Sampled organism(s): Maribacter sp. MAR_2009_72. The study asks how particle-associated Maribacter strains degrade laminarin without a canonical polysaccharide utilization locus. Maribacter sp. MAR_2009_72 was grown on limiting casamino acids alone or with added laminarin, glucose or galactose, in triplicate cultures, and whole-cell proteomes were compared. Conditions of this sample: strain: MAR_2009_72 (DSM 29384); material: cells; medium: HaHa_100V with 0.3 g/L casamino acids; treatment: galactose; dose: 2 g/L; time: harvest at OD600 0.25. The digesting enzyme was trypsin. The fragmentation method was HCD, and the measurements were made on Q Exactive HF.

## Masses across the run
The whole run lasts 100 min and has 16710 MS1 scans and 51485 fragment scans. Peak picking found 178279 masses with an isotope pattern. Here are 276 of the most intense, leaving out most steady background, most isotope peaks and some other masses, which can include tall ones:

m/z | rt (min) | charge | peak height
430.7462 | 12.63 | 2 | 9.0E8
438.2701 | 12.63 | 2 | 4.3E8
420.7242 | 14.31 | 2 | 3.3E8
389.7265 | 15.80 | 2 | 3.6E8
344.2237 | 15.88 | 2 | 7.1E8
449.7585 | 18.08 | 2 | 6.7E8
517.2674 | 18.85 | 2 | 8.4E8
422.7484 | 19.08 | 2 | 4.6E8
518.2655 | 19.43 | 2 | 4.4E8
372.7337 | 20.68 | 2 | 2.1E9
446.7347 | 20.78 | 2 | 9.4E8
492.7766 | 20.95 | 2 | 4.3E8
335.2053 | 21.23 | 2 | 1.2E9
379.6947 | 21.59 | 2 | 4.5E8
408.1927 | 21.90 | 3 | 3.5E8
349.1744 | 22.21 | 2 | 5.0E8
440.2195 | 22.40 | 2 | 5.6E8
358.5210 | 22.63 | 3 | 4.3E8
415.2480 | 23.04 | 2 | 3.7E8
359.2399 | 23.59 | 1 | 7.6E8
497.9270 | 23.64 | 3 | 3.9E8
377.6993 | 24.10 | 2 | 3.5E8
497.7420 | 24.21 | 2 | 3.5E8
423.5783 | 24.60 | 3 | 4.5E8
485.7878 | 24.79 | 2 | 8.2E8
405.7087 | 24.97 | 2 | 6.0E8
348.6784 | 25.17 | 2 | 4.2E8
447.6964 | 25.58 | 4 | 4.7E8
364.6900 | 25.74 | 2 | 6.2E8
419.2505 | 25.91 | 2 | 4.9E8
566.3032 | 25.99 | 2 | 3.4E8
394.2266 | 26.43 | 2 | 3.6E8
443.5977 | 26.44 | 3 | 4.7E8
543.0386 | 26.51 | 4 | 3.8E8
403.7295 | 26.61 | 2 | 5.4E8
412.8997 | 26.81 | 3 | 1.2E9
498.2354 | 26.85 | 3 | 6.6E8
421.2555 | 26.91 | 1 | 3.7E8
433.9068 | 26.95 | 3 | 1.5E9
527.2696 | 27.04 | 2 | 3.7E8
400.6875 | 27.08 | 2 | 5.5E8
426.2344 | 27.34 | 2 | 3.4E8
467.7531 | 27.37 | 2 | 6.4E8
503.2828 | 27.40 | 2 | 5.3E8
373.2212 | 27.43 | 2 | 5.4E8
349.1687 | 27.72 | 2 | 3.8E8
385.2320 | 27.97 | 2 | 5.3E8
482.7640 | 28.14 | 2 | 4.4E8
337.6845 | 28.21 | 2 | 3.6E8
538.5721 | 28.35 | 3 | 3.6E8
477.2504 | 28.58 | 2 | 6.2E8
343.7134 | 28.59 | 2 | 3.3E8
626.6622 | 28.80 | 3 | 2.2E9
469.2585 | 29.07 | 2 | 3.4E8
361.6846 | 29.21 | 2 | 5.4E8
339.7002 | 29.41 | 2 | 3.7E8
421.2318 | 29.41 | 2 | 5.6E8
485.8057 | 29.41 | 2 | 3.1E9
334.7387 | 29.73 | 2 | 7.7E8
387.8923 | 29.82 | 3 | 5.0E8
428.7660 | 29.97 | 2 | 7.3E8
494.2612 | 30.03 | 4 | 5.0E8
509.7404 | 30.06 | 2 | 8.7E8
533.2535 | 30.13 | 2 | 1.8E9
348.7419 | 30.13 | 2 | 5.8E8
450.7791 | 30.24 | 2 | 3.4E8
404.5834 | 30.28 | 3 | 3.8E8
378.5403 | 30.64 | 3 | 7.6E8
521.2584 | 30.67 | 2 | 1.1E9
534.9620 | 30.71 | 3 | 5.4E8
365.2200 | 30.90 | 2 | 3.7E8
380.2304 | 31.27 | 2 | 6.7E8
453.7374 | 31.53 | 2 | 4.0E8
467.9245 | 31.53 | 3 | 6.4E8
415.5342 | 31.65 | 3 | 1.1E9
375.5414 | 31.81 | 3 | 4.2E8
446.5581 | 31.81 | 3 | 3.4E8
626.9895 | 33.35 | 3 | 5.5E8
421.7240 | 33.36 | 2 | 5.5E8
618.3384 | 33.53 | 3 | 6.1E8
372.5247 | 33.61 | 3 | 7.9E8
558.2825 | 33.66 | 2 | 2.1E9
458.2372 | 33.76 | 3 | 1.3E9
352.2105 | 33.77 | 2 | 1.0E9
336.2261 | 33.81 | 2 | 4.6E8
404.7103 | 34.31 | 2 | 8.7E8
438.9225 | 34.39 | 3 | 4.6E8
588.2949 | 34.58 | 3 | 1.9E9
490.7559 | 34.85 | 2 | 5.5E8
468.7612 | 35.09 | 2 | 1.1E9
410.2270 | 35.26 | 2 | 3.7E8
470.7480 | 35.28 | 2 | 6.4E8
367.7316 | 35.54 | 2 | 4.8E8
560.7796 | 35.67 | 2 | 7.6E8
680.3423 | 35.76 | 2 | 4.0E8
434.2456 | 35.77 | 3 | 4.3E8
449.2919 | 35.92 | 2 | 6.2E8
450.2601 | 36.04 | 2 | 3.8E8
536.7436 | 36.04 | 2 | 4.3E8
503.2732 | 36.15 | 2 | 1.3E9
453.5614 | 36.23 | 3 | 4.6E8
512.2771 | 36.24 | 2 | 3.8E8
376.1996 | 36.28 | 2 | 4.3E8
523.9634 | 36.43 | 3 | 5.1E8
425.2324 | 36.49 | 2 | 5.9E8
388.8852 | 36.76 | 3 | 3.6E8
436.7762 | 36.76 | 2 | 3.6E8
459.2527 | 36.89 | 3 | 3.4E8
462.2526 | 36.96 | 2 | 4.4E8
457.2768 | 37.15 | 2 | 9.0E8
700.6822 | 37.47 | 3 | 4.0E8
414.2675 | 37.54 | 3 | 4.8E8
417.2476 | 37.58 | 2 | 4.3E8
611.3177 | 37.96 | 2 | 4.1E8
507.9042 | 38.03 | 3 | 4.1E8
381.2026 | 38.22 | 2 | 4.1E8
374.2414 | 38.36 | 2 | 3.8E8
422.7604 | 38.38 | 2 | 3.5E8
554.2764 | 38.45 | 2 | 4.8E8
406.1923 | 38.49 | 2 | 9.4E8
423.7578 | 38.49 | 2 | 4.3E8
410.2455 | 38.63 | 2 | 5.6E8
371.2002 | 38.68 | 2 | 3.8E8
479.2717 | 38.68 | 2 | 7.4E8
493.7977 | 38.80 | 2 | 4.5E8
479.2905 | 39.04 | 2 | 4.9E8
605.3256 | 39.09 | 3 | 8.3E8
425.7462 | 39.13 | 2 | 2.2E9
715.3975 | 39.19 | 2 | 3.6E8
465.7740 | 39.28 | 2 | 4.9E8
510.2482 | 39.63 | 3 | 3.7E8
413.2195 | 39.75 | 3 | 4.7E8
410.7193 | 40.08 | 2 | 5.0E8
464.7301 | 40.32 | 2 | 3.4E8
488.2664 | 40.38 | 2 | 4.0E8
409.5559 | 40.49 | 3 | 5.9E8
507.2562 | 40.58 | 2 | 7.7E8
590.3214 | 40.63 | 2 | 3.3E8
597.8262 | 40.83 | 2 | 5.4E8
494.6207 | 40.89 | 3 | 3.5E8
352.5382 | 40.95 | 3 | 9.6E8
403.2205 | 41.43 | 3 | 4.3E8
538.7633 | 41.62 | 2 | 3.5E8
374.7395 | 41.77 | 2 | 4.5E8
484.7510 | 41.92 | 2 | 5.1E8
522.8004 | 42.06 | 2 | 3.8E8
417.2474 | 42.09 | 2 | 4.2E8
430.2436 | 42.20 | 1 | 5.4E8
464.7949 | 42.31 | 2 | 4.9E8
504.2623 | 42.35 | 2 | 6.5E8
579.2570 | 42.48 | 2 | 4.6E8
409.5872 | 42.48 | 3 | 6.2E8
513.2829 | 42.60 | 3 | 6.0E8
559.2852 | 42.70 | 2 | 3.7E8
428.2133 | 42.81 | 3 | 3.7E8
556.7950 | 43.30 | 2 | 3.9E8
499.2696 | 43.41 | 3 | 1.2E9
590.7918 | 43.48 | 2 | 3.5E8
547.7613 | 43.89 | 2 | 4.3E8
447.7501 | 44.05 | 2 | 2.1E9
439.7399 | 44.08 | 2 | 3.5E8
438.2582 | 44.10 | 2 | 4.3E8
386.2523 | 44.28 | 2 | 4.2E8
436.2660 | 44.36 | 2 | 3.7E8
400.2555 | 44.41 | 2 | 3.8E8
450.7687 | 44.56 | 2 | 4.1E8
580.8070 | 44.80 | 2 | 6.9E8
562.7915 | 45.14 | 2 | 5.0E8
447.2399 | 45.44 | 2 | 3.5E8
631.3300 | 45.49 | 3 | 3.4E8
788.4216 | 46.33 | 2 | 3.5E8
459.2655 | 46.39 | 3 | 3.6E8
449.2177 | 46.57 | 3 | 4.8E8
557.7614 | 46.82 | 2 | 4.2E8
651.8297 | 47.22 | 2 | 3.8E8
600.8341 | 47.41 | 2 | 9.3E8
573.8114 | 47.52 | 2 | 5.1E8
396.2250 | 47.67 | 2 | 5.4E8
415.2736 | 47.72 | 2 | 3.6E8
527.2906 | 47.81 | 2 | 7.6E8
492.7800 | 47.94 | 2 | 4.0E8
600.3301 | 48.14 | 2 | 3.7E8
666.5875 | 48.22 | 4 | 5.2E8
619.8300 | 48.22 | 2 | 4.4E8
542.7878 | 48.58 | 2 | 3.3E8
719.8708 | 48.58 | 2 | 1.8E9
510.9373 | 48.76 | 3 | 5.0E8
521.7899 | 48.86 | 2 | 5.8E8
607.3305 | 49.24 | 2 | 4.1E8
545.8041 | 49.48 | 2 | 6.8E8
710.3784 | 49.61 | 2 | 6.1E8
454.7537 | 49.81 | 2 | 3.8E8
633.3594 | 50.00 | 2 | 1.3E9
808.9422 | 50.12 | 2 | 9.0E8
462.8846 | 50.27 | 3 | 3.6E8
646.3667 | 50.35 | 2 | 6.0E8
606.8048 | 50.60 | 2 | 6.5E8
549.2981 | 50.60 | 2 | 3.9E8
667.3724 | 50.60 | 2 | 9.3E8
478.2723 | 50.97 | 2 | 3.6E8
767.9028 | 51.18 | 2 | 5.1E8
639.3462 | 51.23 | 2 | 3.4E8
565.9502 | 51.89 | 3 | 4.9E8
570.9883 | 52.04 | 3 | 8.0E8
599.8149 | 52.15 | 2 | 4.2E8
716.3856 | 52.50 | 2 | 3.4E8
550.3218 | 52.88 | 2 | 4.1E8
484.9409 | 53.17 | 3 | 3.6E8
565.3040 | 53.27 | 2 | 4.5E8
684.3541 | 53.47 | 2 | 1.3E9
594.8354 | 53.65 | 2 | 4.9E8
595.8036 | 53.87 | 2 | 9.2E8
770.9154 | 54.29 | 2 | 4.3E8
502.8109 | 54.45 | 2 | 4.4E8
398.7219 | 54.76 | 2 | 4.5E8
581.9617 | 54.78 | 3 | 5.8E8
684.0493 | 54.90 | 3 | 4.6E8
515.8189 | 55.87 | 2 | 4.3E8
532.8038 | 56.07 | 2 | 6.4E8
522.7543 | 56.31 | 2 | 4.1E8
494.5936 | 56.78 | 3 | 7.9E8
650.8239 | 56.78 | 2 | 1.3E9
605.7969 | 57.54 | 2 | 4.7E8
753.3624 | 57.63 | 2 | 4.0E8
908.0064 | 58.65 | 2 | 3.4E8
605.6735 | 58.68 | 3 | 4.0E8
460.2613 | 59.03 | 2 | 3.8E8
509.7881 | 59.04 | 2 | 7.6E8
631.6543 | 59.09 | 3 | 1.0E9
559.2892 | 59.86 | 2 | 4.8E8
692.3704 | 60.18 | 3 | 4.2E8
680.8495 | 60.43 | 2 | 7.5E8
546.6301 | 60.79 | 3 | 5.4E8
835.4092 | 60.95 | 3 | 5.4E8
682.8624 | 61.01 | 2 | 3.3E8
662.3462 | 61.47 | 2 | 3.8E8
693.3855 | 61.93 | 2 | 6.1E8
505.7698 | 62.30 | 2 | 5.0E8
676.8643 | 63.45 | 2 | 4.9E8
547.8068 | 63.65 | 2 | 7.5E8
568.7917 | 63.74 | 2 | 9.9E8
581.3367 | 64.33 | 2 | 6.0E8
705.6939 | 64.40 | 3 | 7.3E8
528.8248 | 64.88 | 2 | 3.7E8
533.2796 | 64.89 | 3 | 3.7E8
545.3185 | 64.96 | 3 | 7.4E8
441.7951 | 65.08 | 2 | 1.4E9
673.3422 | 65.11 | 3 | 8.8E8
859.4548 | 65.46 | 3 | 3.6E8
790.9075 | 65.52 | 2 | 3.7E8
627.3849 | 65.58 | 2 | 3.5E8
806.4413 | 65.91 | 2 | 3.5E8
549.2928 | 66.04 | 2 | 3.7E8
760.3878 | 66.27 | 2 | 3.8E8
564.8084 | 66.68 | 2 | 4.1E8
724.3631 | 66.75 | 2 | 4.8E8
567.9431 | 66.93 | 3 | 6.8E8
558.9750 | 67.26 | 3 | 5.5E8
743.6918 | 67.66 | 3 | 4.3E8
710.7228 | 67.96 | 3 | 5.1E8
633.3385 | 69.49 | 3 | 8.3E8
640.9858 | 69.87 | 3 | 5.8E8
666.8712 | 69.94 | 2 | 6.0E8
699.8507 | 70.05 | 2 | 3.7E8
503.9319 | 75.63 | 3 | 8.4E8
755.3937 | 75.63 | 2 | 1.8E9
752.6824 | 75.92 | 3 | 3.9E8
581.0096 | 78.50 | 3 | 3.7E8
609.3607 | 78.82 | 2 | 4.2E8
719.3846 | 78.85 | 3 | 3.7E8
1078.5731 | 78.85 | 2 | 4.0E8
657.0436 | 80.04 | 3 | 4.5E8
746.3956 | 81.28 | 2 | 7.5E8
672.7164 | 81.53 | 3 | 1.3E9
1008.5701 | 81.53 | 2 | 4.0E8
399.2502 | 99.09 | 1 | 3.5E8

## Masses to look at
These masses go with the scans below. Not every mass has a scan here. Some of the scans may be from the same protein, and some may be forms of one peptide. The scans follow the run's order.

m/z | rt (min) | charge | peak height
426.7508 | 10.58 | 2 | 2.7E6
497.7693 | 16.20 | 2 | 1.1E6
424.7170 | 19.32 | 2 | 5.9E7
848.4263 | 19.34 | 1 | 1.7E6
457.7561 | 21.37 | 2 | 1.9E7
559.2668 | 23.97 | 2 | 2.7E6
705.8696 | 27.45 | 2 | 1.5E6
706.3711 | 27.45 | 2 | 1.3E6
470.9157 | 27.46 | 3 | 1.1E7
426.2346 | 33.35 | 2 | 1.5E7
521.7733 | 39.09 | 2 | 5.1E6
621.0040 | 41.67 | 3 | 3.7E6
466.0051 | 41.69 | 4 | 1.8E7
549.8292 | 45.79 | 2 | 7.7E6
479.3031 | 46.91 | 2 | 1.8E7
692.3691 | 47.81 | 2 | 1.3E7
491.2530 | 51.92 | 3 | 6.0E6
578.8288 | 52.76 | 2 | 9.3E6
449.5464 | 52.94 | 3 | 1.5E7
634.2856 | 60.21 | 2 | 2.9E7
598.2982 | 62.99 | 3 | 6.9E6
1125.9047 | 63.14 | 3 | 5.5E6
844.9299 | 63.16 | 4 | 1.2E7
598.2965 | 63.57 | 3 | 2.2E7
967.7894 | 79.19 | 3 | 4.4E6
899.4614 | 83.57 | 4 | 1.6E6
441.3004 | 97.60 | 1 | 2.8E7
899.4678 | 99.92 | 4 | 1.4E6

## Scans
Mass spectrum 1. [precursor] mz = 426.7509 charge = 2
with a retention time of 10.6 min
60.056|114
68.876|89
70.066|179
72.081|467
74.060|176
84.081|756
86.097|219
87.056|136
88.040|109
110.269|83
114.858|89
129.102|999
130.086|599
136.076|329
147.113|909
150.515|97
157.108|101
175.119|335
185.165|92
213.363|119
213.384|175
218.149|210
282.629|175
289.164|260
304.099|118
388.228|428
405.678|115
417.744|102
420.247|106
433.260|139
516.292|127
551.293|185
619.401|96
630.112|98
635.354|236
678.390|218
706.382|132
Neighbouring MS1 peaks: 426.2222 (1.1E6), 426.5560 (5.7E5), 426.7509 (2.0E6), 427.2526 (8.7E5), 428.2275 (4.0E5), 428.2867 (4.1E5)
Top candidate: no reliable match

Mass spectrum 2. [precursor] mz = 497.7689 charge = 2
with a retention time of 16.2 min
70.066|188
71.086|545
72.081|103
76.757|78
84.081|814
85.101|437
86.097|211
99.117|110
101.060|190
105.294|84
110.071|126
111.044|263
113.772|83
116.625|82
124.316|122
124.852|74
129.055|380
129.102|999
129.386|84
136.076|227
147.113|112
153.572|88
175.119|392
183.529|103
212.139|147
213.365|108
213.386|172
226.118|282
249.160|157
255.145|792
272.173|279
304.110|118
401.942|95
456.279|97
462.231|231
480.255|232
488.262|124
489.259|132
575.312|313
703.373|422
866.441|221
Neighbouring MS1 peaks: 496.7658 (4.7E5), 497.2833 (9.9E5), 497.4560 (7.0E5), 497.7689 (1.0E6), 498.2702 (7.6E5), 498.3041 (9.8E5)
Top candidate: KYQLSAER
Confidence: 95%
Annotation:
| m/z | ion |
|---|---|
| 84.081 | imm K-NH3 |
| 86.097 | imm L/I |
| 136.076 | imm Y |
| 175.119 | y1 |
| 462.231 | y4 |
| 489.259 | prec-NH3²⁺ |
| 575.312 | y5 |
| 703.373 | y6 |
| 866.441 | y7 |

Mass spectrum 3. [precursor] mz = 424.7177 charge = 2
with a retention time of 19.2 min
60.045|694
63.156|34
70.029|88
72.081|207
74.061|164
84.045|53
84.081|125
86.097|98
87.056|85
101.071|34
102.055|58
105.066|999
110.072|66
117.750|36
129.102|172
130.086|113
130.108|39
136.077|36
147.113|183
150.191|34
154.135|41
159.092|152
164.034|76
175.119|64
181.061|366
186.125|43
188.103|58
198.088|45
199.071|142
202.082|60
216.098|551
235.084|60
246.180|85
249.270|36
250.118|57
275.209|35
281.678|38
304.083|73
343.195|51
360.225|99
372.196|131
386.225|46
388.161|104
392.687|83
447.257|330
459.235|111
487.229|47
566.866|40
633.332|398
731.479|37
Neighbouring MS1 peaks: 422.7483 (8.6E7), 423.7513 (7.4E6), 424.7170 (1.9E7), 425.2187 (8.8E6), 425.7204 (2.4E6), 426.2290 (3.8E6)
Top candidate: SQWSNVK
Confidence: 95%
Annotation:
| m/z | ion |
|---|---|
| 60.045 | a1 |
| 72.081 | imm V |
| 84.045 | imm Q-NH3 |
| 84.081 | imm K-NH3 |
| 87.056 | imm N |
| 101.071 | imm Q |
| 129.102 | y1-H2O |
| 130.086 | y1-NH3 |
| 130.108 | y1-H2O M+1 |
| 147.113 | y1 |
| 159.092 | imm W |
| 188.103 | a2 |
| 198.088 | b2-H2O |
| 199.071 | b2-NH3 |
| 202.082 | internal-SN |
| 216.098 | b2 |
| 246.180 | y2 |
| 343.195 | y3-NH3 |
| 360.225 | y3 |
| 372.196 | y6-H2O²⁺ |
| 388.161 | internal-WSN |
| 447.257 | y4 |
| 487.229 | internal-WSNV |
| 633.332 | y5 |

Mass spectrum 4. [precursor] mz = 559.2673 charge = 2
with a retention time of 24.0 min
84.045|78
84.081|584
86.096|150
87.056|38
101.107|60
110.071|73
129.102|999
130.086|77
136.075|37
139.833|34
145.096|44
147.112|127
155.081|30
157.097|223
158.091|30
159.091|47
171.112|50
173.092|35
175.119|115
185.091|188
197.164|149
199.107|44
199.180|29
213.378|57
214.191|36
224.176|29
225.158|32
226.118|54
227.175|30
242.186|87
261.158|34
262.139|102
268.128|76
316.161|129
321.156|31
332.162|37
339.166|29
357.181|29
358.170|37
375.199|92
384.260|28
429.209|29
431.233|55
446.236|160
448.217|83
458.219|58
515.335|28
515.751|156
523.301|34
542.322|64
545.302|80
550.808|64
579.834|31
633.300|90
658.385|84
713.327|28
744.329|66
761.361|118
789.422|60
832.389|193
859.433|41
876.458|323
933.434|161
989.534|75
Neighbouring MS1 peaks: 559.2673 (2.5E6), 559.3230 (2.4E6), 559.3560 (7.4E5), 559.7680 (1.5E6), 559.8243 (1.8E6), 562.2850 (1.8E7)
Top candidate: SPTAQNAWDK
Confidence: 99%
Annotation:
| m/z | ion |
|---|---|
| 84.045 | imm Q-NH3 |
| 84.081 | imm K-NH3 |
| 87.056 | imm N |
| 101.107 | imm K |
| 129.102 | y1-H2O |
| 130.086 | y1-NH3 |
| 147.112 | y1 |
| 157.097 | a2 |
| 159.091 | imm W |
| 185.091 | b2 |
| 262.139 | y2 |
| 268.128 | b3-H2O |
| 339.166 | b4-H2O |
| 357.181 | b4 |
| 448.217 | y3 |
| 458.219 | y8-H2O²⁺ |
| 515.751 | y9²⁺ |
| 633.300 | y5 |
| 744.329 | y6-NH3 |
| 761.361 | y6 |
| 832.389 | y7 |
| 933.434 | y8 |

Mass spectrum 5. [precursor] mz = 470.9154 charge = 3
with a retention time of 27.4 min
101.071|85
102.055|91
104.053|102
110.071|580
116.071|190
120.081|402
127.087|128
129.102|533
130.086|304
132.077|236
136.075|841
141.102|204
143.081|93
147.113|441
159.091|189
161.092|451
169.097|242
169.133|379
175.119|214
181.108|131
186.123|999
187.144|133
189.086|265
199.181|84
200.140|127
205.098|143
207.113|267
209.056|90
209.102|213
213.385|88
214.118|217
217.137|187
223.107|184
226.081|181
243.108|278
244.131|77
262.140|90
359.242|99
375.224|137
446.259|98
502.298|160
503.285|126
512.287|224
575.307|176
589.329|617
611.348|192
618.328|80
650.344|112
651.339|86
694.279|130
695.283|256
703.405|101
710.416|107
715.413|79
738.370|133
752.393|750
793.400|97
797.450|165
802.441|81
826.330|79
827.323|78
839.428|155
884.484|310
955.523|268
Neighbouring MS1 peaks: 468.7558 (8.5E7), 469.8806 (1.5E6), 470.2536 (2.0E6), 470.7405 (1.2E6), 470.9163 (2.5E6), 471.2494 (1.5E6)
Top candidate: NVNQASSVVHLDK
Confidence: 99%
Annotation:
| m/z | ion |
|---|---|
| 101.071 | imm Q |
| 110.071 | imm H |
| 129.102 | y1-H2O |
| 130.086 | y1-NH3 |
| 147.113 | y1 |
| 186.123 | a2 |
| 214.118 | b2 |
| 244.131 | y2-H2O |
| 262.140 | y2 |
| 375.224 | y3 |
| 512.287 | y4 |
| 575.307 | b11²⁺ |
| 611.348 | y5 |
| 710.416 | y6 |
| 797.450 | y7 |
| 884.484 | y8 |
| 955.523 | y9 |

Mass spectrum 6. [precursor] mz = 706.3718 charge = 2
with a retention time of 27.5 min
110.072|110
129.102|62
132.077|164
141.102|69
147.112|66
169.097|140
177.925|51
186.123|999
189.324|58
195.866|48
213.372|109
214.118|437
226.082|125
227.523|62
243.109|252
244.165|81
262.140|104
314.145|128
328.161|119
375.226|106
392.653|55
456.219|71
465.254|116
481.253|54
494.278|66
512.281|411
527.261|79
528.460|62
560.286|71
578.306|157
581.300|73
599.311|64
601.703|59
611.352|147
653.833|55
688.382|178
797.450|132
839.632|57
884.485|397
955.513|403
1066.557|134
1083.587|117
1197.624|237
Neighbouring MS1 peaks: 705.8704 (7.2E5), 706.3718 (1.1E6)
Top candidate: NVNQASSVVHLDK at M+1
Confidence: 99%
Annotation:
| m/z | ion |
|---|---|
| 110.072 | imm H |
| 129.102 | y1-H2O |
| 147.112 | y1 |
| 186.123 | a2 |
| 214.118 | b2 |
| 243.109 | internal-NQ |
| 262.140 | y2 |
| 314.145 | internal-NQA |
| 328.161 | b3 |
| 375.226 | y3 |
| 456.219 | b4 |
| 494.278 | y4-H2O |
| 512.281 | y4 |
| 527.261 | b5 |
| 599.311 | y11²⁺ |
| 611.352 | y5 |
| 797.450 | y7 |
| 884.485 | y8 |
| 955.513 | y9 |
| 1066.557 | y10-NH3 |
| 1083.587 | y10 |
| 1197.624 | y11 |

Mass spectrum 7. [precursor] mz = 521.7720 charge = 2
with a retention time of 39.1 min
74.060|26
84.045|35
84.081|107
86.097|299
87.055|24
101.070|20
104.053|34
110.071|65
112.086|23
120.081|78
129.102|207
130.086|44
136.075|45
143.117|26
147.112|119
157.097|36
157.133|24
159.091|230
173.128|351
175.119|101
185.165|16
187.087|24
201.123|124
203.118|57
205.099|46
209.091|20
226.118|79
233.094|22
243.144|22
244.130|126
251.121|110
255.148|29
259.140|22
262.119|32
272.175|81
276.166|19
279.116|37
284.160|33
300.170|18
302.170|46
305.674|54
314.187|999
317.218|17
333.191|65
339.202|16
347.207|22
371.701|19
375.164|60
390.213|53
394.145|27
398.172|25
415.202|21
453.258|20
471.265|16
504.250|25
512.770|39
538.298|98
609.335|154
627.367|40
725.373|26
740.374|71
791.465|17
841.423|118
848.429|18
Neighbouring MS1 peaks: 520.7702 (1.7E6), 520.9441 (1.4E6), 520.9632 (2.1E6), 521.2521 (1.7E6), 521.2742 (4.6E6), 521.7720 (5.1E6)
Top candidate: SLTMAYVTR at M+1
Confidence: 99%
Annotation:
| m/z | ion |
|---|---|
| 74.060 | imm T |
| 86.097 | imm L/I |
| 104.053 | imm M |
| 112.086 | imm R-NH3 |
| 136.075 | imm Y |
| 173.128 | a2 |
| 175.119 | y1 |
| 201.123 | b2 |
| 259.140 | y2-NH3 |
| 276.166 | y2 |
| 284.160 | b3-H2O |
| 302.170 | b3 |
| 415.202 | b4-H2O |
| 504.250 | b5 |
| 538.298 | y4 |
| 609.335 | y5 |
| 740.374 | y6 |
| 841.423 | y7 |

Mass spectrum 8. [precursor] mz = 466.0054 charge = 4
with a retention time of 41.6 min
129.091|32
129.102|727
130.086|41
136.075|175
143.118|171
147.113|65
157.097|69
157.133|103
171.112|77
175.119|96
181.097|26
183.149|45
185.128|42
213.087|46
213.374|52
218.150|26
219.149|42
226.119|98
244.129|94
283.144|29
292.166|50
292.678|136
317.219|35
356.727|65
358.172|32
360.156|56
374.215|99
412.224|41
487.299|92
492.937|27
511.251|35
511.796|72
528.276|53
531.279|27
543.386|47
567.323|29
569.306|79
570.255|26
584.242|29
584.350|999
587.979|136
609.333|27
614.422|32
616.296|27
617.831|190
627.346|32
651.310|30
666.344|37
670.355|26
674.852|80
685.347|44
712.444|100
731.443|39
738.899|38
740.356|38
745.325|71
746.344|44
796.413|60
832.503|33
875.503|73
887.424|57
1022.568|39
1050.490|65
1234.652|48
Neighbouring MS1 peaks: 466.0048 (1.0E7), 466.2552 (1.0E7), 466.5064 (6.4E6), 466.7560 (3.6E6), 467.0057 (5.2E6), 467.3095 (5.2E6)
Top candidate: VGIDKNPDFYKPLAQR
Confidence: 99%
Annotation:
| m/z | ion |
|---|---|
| 129.102 | a2 |
| 136.075 | imm Y |
| 143.118 | internal-GI-CO |
| 157.097 | b2 |
| 157.133 | internal-LA-CO |
| 171.112 | internal-GI |
| 175.119 | y1 |
| 185.128 | internal-LA |
| 213.087 | internal-PD |
| 244.129 | internal-DK |
| 292.166 | internal-YK |
| 292.678 | y5²⁺ |
| 356.727 | y6²⁺ |
| 358.172 | internal-DKN |
| 360.156 | internal-PDF |
| 374.215 | y3 |
| 412.224 | y10³⁺ |
| 487.299 | y4 |
| 492.937 | y12³⁺ |
| 511.796 | y8²⁺ |
| 531.279 | y13³⁺ |
| 567.323 | y5-NH3 |
| 569.306 | y9²⁺ |
| 584.350 | y5 |
| 587.979 | y15³⁺ |
| 609.333 | b6-H2O |
| 617.831 | y10²⁺ |
| 627.346 | b6 |
| 651.310 | internal-PDFYK |
| 666.344 | y11-NH3²⁺ |
| 674.852 | y11²⁺ |
| 712.444 | y6 |
| 738.899 | y12²⁺ |
| 796.413 | y13²⁺ |
| 875.503 | y7 |
| 1022.568 | y8 |
| 1234.652 | y10 |

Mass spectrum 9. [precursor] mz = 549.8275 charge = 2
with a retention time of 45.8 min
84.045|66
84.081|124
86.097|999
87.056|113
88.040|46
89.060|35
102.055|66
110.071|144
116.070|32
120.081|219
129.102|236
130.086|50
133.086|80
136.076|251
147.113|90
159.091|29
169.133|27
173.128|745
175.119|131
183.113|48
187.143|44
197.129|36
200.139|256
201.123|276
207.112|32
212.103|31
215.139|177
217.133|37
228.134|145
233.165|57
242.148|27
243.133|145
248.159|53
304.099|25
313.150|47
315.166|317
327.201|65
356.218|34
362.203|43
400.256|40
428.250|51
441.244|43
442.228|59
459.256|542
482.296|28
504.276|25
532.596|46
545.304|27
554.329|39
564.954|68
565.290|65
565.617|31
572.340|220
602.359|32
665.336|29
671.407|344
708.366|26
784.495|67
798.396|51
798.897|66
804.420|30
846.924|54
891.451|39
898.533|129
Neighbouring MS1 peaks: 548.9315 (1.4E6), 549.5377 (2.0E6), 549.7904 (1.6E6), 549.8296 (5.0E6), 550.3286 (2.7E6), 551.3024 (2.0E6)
Top candidate: SINIVLPNTK
Confidence: 99%
Annotation:
| m/z | ion |
|---|---|
| 84.081 | imm K-NH3 |
| 86.097 | imm L/I |
| 87.056 | imm N |
| 129.102 | y1-H2O |
| 130.086 | y1-NH3 |
| 147.113 | y1 |
| 173.128 | a2 |
| 183.113 | b2-H2O |
| 200.139 | internal-IN-CO |
| 201.123 | b2 |
| 212.103 | internal-PN |
| 228.134 | internal-IN |
| 248.159 | y2 |
| 313.150 | internal-PNT |
| 315.166 | b3 |
| 327.201 | y6-H2O²⁺ |
| 362.203 | y3 |
| 400.256 | a4 |
| 428.250 | b4 |
| 441.244 | y4-H2O |
| 442.228 | y4-NH3 |
| 459.256 | y4 |
| 554.329 | y5-H2O |
| 572.340 | y5 |
| 671.407 | y6 |
| 784.495 | y7 |
| 898.533 | y8 |

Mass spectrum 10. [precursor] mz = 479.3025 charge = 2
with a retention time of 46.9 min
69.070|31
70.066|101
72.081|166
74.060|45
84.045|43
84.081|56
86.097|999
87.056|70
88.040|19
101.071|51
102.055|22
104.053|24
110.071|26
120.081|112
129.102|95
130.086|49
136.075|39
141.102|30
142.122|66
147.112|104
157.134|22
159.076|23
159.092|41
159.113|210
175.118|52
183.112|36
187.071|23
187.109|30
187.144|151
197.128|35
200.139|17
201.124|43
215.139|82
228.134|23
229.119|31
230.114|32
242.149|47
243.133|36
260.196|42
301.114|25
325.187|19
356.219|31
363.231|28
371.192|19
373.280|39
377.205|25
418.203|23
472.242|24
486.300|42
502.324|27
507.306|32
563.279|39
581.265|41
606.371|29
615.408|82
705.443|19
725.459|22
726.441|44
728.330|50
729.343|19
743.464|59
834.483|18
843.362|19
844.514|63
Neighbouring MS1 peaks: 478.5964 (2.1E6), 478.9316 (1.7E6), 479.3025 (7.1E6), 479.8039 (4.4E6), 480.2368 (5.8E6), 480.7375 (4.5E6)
Top candidate: ITQLELLK
Confidence: 99%
Annotation:
| m/z | ion |
|---|---|
| 74.060 | imm T |
| 84.045 | imm E-H2O |
| 84.081 | imm K-NH3 |
| 86.097 | imm L/I |
| 101.071 | imm Q |
| 102.055 | imm E |
| 129.102 | y1-H2O |
| 130.086 | y1-NH3 |
| 147.112 | y1 |
| 187.144 | a2 |
| 197.128 | b2-H2O |
| 215.139 | b2 |
| 230.114 | internal-TQ |
| 242.149 | internal-QL |
| 243.133 | internal-LE |
| 260.196 | y2 |
| 325.187 | b3-H2O |
| 356.219 | internal-LEL |
| 363.231 | y6-H2O²⁺ |
| 371.192 | internal-QLE |
| 373.280 | y3 |
| 472.242 | internal-TQLE |
| 502.324 | y4 |
| 615.408 | y5 |
| 725.459 | y6-H2O |
| 726.441 | y6-NH3 |
| 743.464 | y6 |
| 844.514 | y7 |

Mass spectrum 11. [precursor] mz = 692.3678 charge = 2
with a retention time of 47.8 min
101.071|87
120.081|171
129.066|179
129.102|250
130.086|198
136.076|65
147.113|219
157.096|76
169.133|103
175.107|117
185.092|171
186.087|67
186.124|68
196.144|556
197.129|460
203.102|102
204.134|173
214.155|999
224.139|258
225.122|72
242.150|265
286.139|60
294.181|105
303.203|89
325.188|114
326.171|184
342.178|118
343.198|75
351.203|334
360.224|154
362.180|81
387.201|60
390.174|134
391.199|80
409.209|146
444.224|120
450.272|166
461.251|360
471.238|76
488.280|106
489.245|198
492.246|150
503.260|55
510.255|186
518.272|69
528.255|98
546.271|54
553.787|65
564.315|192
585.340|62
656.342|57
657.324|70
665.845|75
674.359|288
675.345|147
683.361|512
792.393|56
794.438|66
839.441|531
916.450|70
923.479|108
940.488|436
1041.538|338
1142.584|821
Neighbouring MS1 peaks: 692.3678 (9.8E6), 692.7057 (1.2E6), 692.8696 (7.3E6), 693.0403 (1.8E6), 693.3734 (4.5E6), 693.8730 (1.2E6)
Top candidate: QITTTFQNVGFK
Confidence: 99%
Annotation:
| m/z | ion |
|---|---|
| 101.071 | a1 |
| 120.081 | imm F |
| 129.102 | y1-H2O |
| 130.086 | y1-NH3 |
| 147.113 | y1 |
| 157.096 | internal-VG |
| 175.107 | internal-TT-CO |
| 185.092 | internal-TT-H2O |
| 203.102 | internal-TT |
| 214.155 | a2 |
| 224.139 | b2-H2O |
| 225.122 | b2-NH3 |
| 242.150 | b2 |
| 294.181 | y2 |
| 325.188 | b3-H2O |
| 326.171 | b3-NH3 |
| 342.178 | internal-QNV |
| 343.198 | b3 |
| 351.203 | y3 |
| 450.272 | y4 |
| 489.245 | internal-FQNV |
| 564.315 | y5 |
| 683.361 | prec-H2O²⁺ |
| 839.441 | y7 |
| 916.450 | b8-H2O |
| 940.488 | y8 |
| 1041.538 | y9 |
| 1142.584 | y10 |

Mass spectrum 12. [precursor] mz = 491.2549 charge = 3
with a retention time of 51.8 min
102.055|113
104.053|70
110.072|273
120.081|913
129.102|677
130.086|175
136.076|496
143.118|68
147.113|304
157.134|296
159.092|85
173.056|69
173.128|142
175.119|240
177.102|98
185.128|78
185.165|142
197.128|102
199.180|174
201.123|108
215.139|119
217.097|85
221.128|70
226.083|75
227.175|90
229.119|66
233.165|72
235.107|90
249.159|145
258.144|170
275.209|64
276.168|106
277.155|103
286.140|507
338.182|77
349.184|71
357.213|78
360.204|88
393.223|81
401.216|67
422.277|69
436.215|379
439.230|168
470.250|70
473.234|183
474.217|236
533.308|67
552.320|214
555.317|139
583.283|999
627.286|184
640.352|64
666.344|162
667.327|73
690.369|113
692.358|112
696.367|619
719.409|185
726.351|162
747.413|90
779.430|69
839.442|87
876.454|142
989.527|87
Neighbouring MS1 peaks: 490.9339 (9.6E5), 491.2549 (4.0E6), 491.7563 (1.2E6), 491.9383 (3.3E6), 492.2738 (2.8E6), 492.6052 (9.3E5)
Top candidate: ENLYILVDEAHR
Confidence: 70%
Other candidates: KFELGETNYLEK at M+1 (10%)
Annotation for the first candidate:
| m/z | ion |
|---|---|
| 102.055 | a1 |
| 110.072 | imm H |
| 136.076 | imm Y |
| 175.119 | y1 |
| 226.083 | b2-H2O |
| 627.286 | y5 |
| 726.351 | y6 |
| 839.442 | y7 |

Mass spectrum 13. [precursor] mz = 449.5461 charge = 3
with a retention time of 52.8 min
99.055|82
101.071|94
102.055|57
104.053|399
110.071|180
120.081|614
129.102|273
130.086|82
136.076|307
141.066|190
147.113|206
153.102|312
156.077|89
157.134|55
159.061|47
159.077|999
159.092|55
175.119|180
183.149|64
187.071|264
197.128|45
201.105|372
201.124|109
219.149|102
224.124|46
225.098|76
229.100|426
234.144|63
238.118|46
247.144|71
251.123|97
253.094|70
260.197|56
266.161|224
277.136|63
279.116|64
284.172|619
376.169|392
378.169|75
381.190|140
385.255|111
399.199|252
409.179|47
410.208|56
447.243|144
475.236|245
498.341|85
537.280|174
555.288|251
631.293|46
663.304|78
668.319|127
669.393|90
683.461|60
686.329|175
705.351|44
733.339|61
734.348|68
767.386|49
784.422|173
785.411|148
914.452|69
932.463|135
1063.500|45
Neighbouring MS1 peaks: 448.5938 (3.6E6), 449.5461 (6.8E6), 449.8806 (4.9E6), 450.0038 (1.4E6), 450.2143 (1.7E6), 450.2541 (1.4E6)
Top candidate: unidentified

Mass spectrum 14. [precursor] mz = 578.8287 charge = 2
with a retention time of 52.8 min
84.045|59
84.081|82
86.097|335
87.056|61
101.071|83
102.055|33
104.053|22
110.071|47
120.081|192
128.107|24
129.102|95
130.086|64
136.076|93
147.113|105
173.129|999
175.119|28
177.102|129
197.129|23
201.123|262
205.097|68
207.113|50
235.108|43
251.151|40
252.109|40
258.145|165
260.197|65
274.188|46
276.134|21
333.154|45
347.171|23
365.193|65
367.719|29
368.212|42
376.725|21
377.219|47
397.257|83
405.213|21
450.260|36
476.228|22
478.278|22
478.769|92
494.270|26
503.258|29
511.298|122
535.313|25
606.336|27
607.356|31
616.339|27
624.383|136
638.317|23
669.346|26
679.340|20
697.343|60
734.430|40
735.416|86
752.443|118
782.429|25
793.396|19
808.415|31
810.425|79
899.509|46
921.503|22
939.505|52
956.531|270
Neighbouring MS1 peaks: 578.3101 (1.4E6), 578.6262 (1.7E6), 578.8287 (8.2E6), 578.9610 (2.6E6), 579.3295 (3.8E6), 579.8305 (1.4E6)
Top candidate: SLGFQINHIK
Confidence: 99%
Annotation:
| m/z | ion |
|---|---|
| 84.045 | imm Q-NH3 |
| 84.081 | imm K-NH3 |
| 86.097 | imm L/I |
| 87.056 | imm N |
| 101.071 | imm Q |
| 110.071 | imm H |
| 120.081 | imm F |
| 129.102 | y1-H2O |
| 130.086 | y1-NH3 |
| 147.113 | y1 |
| 173.129 | a2 |
| 177.102 | internal-GF-CO |
| 201.123 | b2 |
| 205.097 | internal-GF |
| 251.151 | internal-HI |
| 252.109 | internal-NH |
| 258.145 | b3 |
| 260.197 | y2 |
| 276.134 | internal-FQ |
| 333.154 | internal-GFQ |
| 365.193 | internal-INH |
| 368.212 | y6-NH3²⁺ |
| 376.725 | y6²⁺ |
| 377.219 | a4 |
| 397.257 | y3 |
| 405.213 | b4 |
| 450.260 | y7²⁺ |
| 478.278 | internal-INHI |
| 478.769 | y8²⁺ |
| 494.270 | y4-NH3 |
| 503.258 | internal-FQIN |
| 511.298 | y4 |
| 535.313 | y9²⁺ |
| 607.356 | y5-NH3 |
| 624.383 | y5 |
| 735.416 | y6-NH3 |
| 752.443 | y6 |
| 899.509 | y7 |
| 939.505 | y8-NH3 |
| 956.531 | y8 |

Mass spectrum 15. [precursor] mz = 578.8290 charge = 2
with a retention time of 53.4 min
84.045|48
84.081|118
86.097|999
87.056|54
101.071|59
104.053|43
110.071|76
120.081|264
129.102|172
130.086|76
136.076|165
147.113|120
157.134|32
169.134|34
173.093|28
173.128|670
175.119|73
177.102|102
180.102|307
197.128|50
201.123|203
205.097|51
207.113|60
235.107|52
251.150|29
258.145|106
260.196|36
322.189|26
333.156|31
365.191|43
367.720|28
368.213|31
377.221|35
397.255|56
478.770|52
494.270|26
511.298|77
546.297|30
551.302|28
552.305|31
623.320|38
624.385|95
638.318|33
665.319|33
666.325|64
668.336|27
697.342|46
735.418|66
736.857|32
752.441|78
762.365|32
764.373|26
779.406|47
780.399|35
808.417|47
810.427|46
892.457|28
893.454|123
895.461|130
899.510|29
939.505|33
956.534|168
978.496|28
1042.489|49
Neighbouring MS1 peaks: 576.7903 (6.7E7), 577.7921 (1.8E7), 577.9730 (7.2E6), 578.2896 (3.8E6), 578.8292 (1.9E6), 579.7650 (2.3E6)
Same precursor as scan 14. Shared peaks include that scan's y2, y3, y4, y5, y6, y7, y8 and y8²⁺.
Top candidate: SLGFQINHIK
Confidence: 99%
Annotation:
| m/z | ion |
|---|---|
| 84.045 | imm Q-NH3 |
| 84.081 | imm K-NH3 |
| 86.097 | imm L/I |
| 87.056 | imm N |
| 101.071 | imm Q |
| 110.071 | imm H |
| 120.081 | imm F |
| 129.102 | y1-H2O |
| 130.086 | y1-NH3 |
| 147.113 | y1 |
| 173.128 | a2 |
| 177.102 | internal-GF-CO |
| 201.123 | b2 |
| 205.097 | internal-GF |
| 251.150 | internal-HI |
| 258.145 | b3 |
| 260.196 | y2 |
| 333.156 | internal-GFQ |
| 365.191 | internal-INH |
| 368.213 | y6-NH3²⁺ |
| 397.255 | y3 |
| 478.770 | y8²⁺ |
| 494.270 | y4-NH3 |
| 511.298 | y4 |
| 624.385 | y5 |
| 735.418 | y6-NH3 |
| 752.441 | y6 |
| 899.510 | y7 |
| 939.505 | y8-NH3 |
| 956.534 | y8 |

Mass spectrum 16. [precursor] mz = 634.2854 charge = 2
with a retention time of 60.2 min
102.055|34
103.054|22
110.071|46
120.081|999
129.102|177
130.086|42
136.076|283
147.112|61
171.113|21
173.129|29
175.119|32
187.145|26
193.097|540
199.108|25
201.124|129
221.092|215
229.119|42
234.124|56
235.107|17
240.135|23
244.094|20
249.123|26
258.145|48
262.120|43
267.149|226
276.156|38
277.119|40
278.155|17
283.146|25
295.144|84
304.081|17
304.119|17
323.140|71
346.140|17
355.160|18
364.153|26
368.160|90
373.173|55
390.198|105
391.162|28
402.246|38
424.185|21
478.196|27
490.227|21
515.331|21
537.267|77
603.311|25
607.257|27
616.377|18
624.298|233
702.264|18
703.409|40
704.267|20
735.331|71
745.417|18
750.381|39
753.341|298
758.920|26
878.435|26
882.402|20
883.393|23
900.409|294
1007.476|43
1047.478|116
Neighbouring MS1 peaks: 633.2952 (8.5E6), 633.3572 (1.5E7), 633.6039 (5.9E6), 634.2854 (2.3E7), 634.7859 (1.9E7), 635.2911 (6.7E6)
Top candidate: GYFFESFNEK
Confidence: 99%
Annotation:
| m/z | ion |
|---|---|
| 102.055 | imm E |
| 120.081 | imm F |
| 129.102 | y1-H2O |
| 130.086 | y1-NH3 |
| 136.076 | imm Y |
| 147.112 | y1 |
| 193.097 | a2 |
| 221.092 | b2 |
| 234.124 | internal-FN-CO |
| 235.107 | internal-SF |
| 244.094 | internal-NE |
| 249.123 | internal-FE-CO |
| 258.145 | y2-H2O |
| 262.120 | internal-FN |
| 267.149 | internal-FF-CO |
| 276.156 | y2 |
| 277.119 | internal-FE |
| 295.144 | internal-FF |
| 346.140 | internal-FES-H2O |
| 364.153 | internal-FES |
| 368.160 | b3 |
| 373.173 | y3-NH3 |
| 390.198 | y3 |
| 391.162 | internal-FNE |
| 424.185 | internal-FFE |
| 478.196 | internal-ESFN |
| 537.267 | y4 |
| 624.298 | y5 |
| 735.331 | y6-H2O |
| 753.341 | y6 |
| 882.402 | y7-H2O |
| 900.409 | y7 |
| 1047.478 | y8 |

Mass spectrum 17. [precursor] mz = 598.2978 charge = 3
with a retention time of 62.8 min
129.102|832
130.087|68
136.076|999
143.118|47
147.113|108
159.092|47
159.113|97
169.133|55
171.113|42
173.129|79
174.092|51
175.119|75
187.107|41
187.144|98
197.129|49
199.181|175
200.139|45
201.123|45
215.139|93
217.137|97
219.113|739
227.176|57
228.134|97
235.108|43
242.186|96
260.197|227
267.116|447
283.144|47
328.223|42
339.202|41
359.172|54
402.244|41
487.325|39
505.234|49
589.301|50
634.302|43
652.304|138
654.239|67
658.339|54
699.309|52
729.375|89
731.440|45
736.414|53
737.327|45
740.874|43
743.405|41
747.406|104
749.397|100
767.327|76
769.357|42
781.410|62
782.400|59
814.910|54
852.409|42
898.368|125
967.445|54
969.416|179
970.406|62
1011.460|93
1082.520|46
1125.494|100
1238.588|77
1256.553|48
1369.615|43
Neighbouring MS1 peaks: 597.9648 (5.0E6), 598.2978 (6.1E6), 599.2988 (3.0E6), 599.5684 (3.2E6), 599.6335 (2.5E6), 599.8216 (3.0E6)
Top candidate: YMDNGTHEIMLKLNL at M+1
Confidence: 65%
Annotation:
| m/z | ion |
|---|---|
| 136.076 | imm Y |
| 228.134 | y2-H2O |
| 267.116 | a2 |
| 487.325 | y4 |
| 731.440 | y6 |
| 740.874 | y13-NH3²⁺ |
| 749.397 | y13²⁺ |
| 814.910 | y14²⁺ |

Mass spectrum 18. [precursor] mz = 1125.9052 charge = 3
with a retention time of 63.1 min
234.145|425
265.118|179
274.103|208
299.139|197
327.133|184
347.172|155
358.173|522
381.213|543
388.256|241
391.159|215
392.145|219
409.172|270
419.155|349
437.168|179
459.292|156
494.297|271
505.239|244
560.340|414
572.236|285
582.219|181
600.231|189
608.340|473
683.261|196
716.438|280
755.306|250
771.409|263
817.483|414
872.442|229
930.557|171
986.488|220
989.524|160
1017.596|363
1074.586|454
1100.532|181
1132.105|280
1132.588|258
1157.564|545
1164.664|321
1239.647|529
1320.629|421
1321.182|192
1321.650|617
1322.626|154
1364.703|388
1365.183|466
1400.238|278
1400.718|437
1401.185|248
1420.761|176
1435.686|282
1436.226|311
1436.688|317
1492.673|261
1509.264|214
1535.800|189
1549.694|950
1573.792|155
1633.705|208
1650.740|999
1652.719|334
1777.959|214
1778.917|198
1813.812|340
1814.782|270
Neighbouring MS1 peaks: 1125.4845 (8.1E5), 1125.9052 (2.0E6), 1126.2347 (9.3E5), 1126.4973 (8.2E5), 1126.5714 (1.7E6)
Top candidate: TQQFAASYGGTN(deam)GITVNKDQQFSITGVTAGLAK at M+1
Confidence: 90%
Annotation:
| m/z | ion |
|---|---|
| 274.103 | internal-GTN(deam) |
| 347.172 | internal-QFA |
| 358.173 | b3 |
| 388.256 | y4 |
| 459.292 | y5 |
| 505.239 | b4 |
| 560.340 | y6 |
| 716.438 | y8 |
| 817.483 | y9 |
| 930.557 | y10 |
| 989.524 | y19²⁺ |
| 1017.596 | y11 |
| 1074.586 | y21²⁺ |
| 1132.105 | y22²⁺ |
| 1164.664 | y12 |
| 1239.647 | y25²⁺ |
| 1321.182 | y26²⁺ |
| 1364.703 | y27²⁺ |
| 1400.238 | y28²⁺ |
| 1420.761 | y14 |
| 1509.264 | y30²⁺ |
| 1535.800 | y15 |
| 1777.959 | y17 |

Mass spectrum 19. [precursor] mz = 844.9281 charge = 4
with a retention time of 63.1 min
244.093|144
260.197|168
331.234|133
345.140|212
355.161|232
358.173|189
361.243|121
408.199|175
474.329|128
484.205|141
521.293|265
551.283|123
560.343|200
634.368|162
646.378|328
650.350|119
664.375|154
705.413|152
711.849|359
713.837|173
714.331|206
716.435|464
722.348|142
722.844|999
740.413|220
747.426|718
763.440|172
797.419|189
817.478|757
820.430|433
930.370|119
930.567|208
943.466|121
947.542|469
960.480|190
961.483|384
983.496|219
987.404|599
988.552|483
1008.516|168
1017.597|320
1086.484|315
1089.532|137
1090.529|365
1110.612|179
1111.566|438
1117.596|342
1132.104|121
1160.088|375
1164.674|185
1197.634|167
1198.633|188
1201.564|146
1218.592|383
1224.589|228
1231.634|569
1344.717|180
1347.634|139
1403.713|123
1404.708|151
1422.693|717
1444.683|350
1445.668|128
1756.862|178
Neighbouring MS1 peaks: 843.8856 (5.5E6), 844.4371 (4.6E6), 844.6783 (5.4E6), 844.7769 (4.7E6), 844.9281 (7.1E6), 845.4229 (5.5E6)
Top candidate: TQQFAASYGGTN(deam)GITVNKDQQFSITGVTAGLAK at M+2
Confidence: 70%
Other candidates: TQQFAASYGGTNGITVN(deam)KDQQFSITGVTAGLAK at M+2 (10%)
Annotation for the first candidate:
| m/z | ion |
|---|---|
| 331.234 | y3 |
| 358.173 | b3 |
| 560.343 | y6 |
| 716.435 | y8 |
| 817.478 | y9 |
| 930.567 | y10 |
| 1017.597 | y11 |
| 1132.104 | y22²⁺ |
| 1164.674 | y12 |

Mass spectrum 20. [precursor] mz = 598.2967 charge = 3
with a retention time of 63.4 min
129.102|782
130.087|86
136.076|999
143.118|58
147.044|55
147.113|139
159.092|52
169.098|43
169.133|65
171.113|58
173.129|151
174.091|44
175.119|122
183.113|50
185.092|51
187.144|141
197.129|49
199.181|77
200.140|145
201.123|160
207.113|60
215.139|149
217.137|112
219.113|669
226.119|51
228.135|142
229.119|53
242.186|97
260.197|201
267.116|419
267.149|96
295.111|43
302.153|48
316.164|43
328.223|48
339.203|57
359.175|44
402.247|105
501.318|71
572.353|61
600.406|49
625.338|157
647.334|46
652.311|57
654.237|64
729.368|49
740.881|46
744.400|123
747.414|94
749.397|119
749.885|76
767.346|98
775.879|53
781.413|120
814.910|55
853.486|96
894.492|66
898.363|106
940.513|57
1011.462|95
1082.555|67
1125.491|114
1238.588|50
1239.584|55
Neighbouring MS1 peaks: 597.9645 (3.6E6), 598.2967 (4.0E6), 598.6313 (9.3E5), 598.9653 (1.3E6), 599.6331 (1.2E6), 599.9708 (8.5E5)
Top candidate: YMDNGTHEIMLKLNL at M+1
Confidence: 55%
Annotation:
| m/z | ion |
|---|---|
| 136.076 | imm Y |
| 228.135 | y2-H2O |
| 229.119 | y2-NH3 |
| 267.116 | a2 |
| 295.111 | b2 |
| 600.406 | y5 |
| 740.881 | y13-NH3²⁺ |
| 749.397 | y13²⁺ |
| 814.910 | y14²⁺ |

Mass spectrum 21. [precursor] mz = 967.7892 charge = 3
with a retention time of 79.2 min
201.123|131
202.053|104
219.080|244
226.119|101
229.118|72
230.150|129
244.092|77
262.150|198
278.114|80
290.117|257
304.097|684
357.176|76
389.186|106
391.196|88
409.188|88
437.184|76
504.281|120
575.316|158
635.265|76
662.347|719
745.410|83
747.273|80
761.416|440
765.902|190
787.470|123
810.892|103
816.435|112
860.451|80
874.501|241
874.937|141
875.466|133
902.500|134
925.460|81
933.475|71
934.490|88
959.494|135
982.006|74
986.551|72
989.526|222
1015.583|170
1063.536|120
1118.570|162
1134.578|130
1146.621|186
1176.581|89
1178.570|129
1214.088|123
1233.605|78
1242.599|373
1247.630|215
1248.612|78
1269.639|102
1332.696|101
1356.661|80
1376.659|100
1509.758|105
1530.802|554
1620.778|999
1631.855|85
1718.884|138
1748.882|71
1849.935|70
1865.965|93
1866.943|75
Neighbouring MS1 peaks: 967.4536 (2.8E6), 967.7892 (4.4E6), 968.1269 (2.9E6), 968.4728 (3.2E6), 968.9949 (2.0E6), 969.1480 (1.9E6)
Top candidate: GMDLGADDYLTKPFEEEDLVSAIESR at M+1
Confidence: 99%
Annotation:
| m/z | ion |
|---|---|
| 201.123 | internal-DL-CO |
| 229.118 | internal-DL |
| 230.150 | internal-TK |
| 244.092 | internal-GAD |
| 262.150 | y2 |
| 304.097 | b3 |
| 357.176 | internal-DLGA |
| 391.196 | y3 |
| 504.281 | y4 |
| 575.316 | y5 |
| 662.347 | y6 |
| 761.416 | y7 |
| 810.892 | y14²⁺ |
| 874.501 | y8 |
| 874.937 | y15²⁺ |
| 925.460 | y16²⁺ |
| 982.006 | y17²⁺ |
| 989.526 | y9 |
| 1063.536 | y18²⁺ |
| 1118.570 | y10 |
| 1178.570 | y20²⁺ |
| 1214.088 | y21²⁺ |
| 1233.605 | y22-H2O²⁺ |
| 1242.599 | y22²⁺ |
| 1247.630 | y11 |
| 1356.661 | y24²⁺ |
| 1376.659 | y12 |
| 1620.778 | y14 |
| 1748.882 | y15 |
| 1849.935 | y16 |

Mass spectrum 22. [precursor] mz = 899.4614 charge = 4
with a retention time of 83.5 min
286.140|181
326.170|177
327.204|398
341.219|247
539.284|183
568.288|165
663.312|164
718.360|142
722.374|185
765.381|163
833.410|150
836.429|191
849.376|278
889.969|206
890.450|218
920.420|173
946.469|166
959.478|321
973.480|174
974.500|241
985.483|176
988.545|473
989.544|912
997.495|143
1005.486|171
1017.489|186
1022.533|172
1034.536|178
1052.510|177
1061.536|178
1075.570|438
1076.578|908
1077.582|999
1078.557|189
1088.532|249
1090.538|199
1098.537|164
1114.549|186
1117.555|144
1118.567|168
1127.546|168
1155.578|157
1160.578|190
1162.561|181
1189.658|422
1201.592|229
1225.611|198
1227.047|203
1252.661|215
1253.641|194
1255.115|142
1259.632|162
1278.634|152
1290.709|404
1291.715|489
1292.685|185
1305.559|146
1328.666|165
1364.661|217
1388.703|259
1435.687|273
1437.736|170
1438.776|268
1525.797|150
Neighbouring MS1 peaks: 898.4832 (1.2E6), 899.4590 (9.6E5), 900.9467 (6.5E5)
Top candidate: VNILYDPSHFVLQQLDYIAYIDHYHEFIK at M+1
Confidence: 85%
Annotation:
| m/z | ion |
|---|---|
| 327.204 | b3 |
| 718.360 | y11²⁺ |
| 836.429 | y6 |
| 959.478 | y23³⁺ |
| 973.480 | y7 |
| 974.500 | b24³⁺ |
| 1088.532 | y8 |
| 1098.537 | y17²⁺ |
| 1201.592 | y9 |
| 1253.641 | b21²⁺ |
| 1364.661 | y10 |
| 1435.687 | y11 |

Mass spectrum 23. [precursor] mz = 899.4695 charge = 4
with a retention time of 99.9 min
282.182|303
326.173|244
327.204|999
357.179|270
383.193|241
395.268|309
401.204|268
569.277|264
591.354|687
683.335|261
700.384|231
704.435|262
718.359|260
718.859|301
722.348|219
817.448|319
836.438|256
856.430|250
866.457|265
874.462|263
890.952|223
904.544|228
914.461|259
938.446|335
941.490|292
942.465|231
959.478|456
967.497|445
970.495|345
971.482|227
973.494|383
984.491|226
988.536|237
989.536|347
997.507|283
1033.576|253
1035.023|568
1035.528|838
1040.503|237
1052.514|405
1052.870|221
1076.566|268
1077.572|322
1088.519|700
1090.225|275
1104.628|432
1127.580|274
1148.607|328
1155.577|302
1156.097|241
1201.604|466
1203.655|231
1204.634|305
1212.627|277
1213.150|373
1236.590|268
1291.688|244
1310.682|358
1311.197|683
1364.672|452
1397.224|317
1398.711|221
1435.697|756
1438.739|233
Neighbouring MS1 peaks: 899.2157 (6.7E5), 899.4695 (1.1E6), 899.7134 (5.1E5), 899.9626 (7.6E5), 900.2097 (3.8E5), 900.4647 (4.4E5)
Top candidate: VNILYDPSHFVLQQLDYIAYIDHYHEFIK at M+1
Confidence: 75%
Other candidates: VNILYDPSHFVLQQ(deam)LDYIAYIDHYHEFIK (10%)
Annotation for the first candidate:
| m/z | ion |
|---|---|
| 327.204 | b3 |
| 357.179 | internal-QLD |
| 401.204 | y9³⁺ |
| 718.359 | y11²⁺ |
| 718.859 | y11²⁺ M+1 |
| 836.438 | y6 |
| 856.430 | y13²⁺ |
| 959.478 | y23³⁺ |
| 970.495 | y15²⁺ |
| 973.494 | y7 |
| 1088.519 | y8 |
| 1127.580 | y27³⁺ |
| 1201.604 | y9 |
| 1204.634 | y19²⁺ |
| 1364.672 | y10 |
| 1435.697 | y11 |
| 1438.739 | y23²⁺ |

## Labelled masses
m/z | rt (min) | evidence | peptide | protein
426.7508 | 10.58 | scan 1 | no label | -
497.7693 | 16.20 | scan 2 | KYQLSAER | type I site-specific deoxyribonuclease (A0ABU7IPN7)
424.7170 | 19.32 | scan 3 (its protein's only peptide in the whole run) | SQWSNVK | Type IX secretion system membrane protein, PorP/SprF family (A0A1H4UND2) (rests on one peptide)
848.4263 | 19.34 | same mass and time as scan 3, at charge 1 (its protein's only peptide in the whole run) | SQWSNVK | Type IX secretion system membrane protein, PorP/SprF family (A0A1H4UND2) (rests on one peptide)
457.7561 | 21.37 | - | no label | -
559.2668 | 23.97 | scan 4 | SPTAQNAWDK | type I site-specific deoxyribonuclease (A0ABU7IPN7)
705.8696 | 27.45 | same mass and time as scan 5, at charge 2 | NVNQASSVVHLDK | type I site-specific deoxyribonuclease (A0ABU7IPN7)
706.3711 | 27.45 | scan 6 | NVNQASSVVHLDK at M+1 | type I site-specific deoxyribonuclease (A0ABU7IPN7)
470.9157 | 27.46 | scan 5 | NVNQASSVVHLDK | type I site-specific deoxyribonuclease (A0ABU7IPN7)
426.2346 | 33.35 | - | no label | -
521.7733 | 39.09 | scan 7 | SLTMAYVTR at M+1 | type I site-specific deoxyribonuclease (A0ABU7IPN7)
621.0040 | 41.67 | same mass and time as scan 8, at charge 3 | VGIDKNPDFYKPLAQR | type I site-specific deoxyribonuclease (A0ABU7IPN7)
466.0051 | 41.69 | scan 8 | VGIDKNPDFYKPLAQR | type I site-specific deoxyribonuclease (A0ABU7IPN7)
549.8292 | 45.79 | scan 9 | SINIVLPNTK | type I site-specific deoxyribonuclease (A0ABU7IPN7)
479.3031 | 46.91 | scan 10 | ITQLELLK | type I site-specific deoxyribonuclease (A0ABU7IPN7)
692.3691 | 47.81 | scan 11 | QITTTFQNVGFK | type I site-specific deoxyribonuclease (A0ABU7IPN7)
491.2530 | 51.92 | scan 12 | ENLYILVDEAHR (uncertain) | type I site-specific deoxyribonuclease (A0ABU7IPN7), if the peptide is right
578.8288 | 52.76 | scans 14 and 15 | SLGFQINHIK | -
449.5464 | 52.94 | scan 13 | no label | -
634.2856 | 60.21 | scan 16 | GYFFESFNEK | -
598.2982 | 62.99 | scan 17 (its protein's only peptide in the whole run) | YMDNGTHEIMLKLNL at M+1 (uncertain) | Type IX secretion system membrane protein, PorP/SprF family (A0A1H4UND2), if the peptide is right (rests on one peptide)
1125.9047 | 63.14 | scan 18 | TQQFAASYGGTN(deam)GITVNKDQQFSITGVTAGLAK at M+1 | -
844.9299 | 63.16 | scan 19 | TQQFAASYGGTN(deam)GITVNKDQQFSITGVTAGLAK at M+2 (uncertain) | -
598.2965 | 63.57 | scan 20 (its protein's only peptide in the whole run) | YMDNGTHEIMLKLNL at M+1 (uncertain) | Type IX secretion system membrane protein, PorP/SprF family (A0A1H4UND2), if the peptide is right (rests on one peptide)
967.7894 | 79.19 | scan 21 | GMDLGADDYLTKPFEEEDLVSAIESR at M+1 | -
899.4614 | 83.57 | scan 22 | VNILYDPSHFVLQQLDYIAYIDHYHEFIK at M+1 | -
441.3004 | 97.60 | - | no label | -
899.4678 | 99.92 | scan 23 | VNILYDPSHFVLQQLDYIAYIDHYHEFIK at M+1 (uncertain) | -

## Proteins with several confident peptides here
- Scans 2, 4, 5, 6, 7, 8, 9, 10 and 11: 8 peptides of type I site-specific deoxyribonuclease (V1I91_02480, A0ABU7IPN7, Maribacter cobaltidurans). These scans cover residues 156-165, 294-302, 328-352, 545-552, 816-825, 918-933 and 946-953 of its 1059 residues. Scan 12 may belong here too.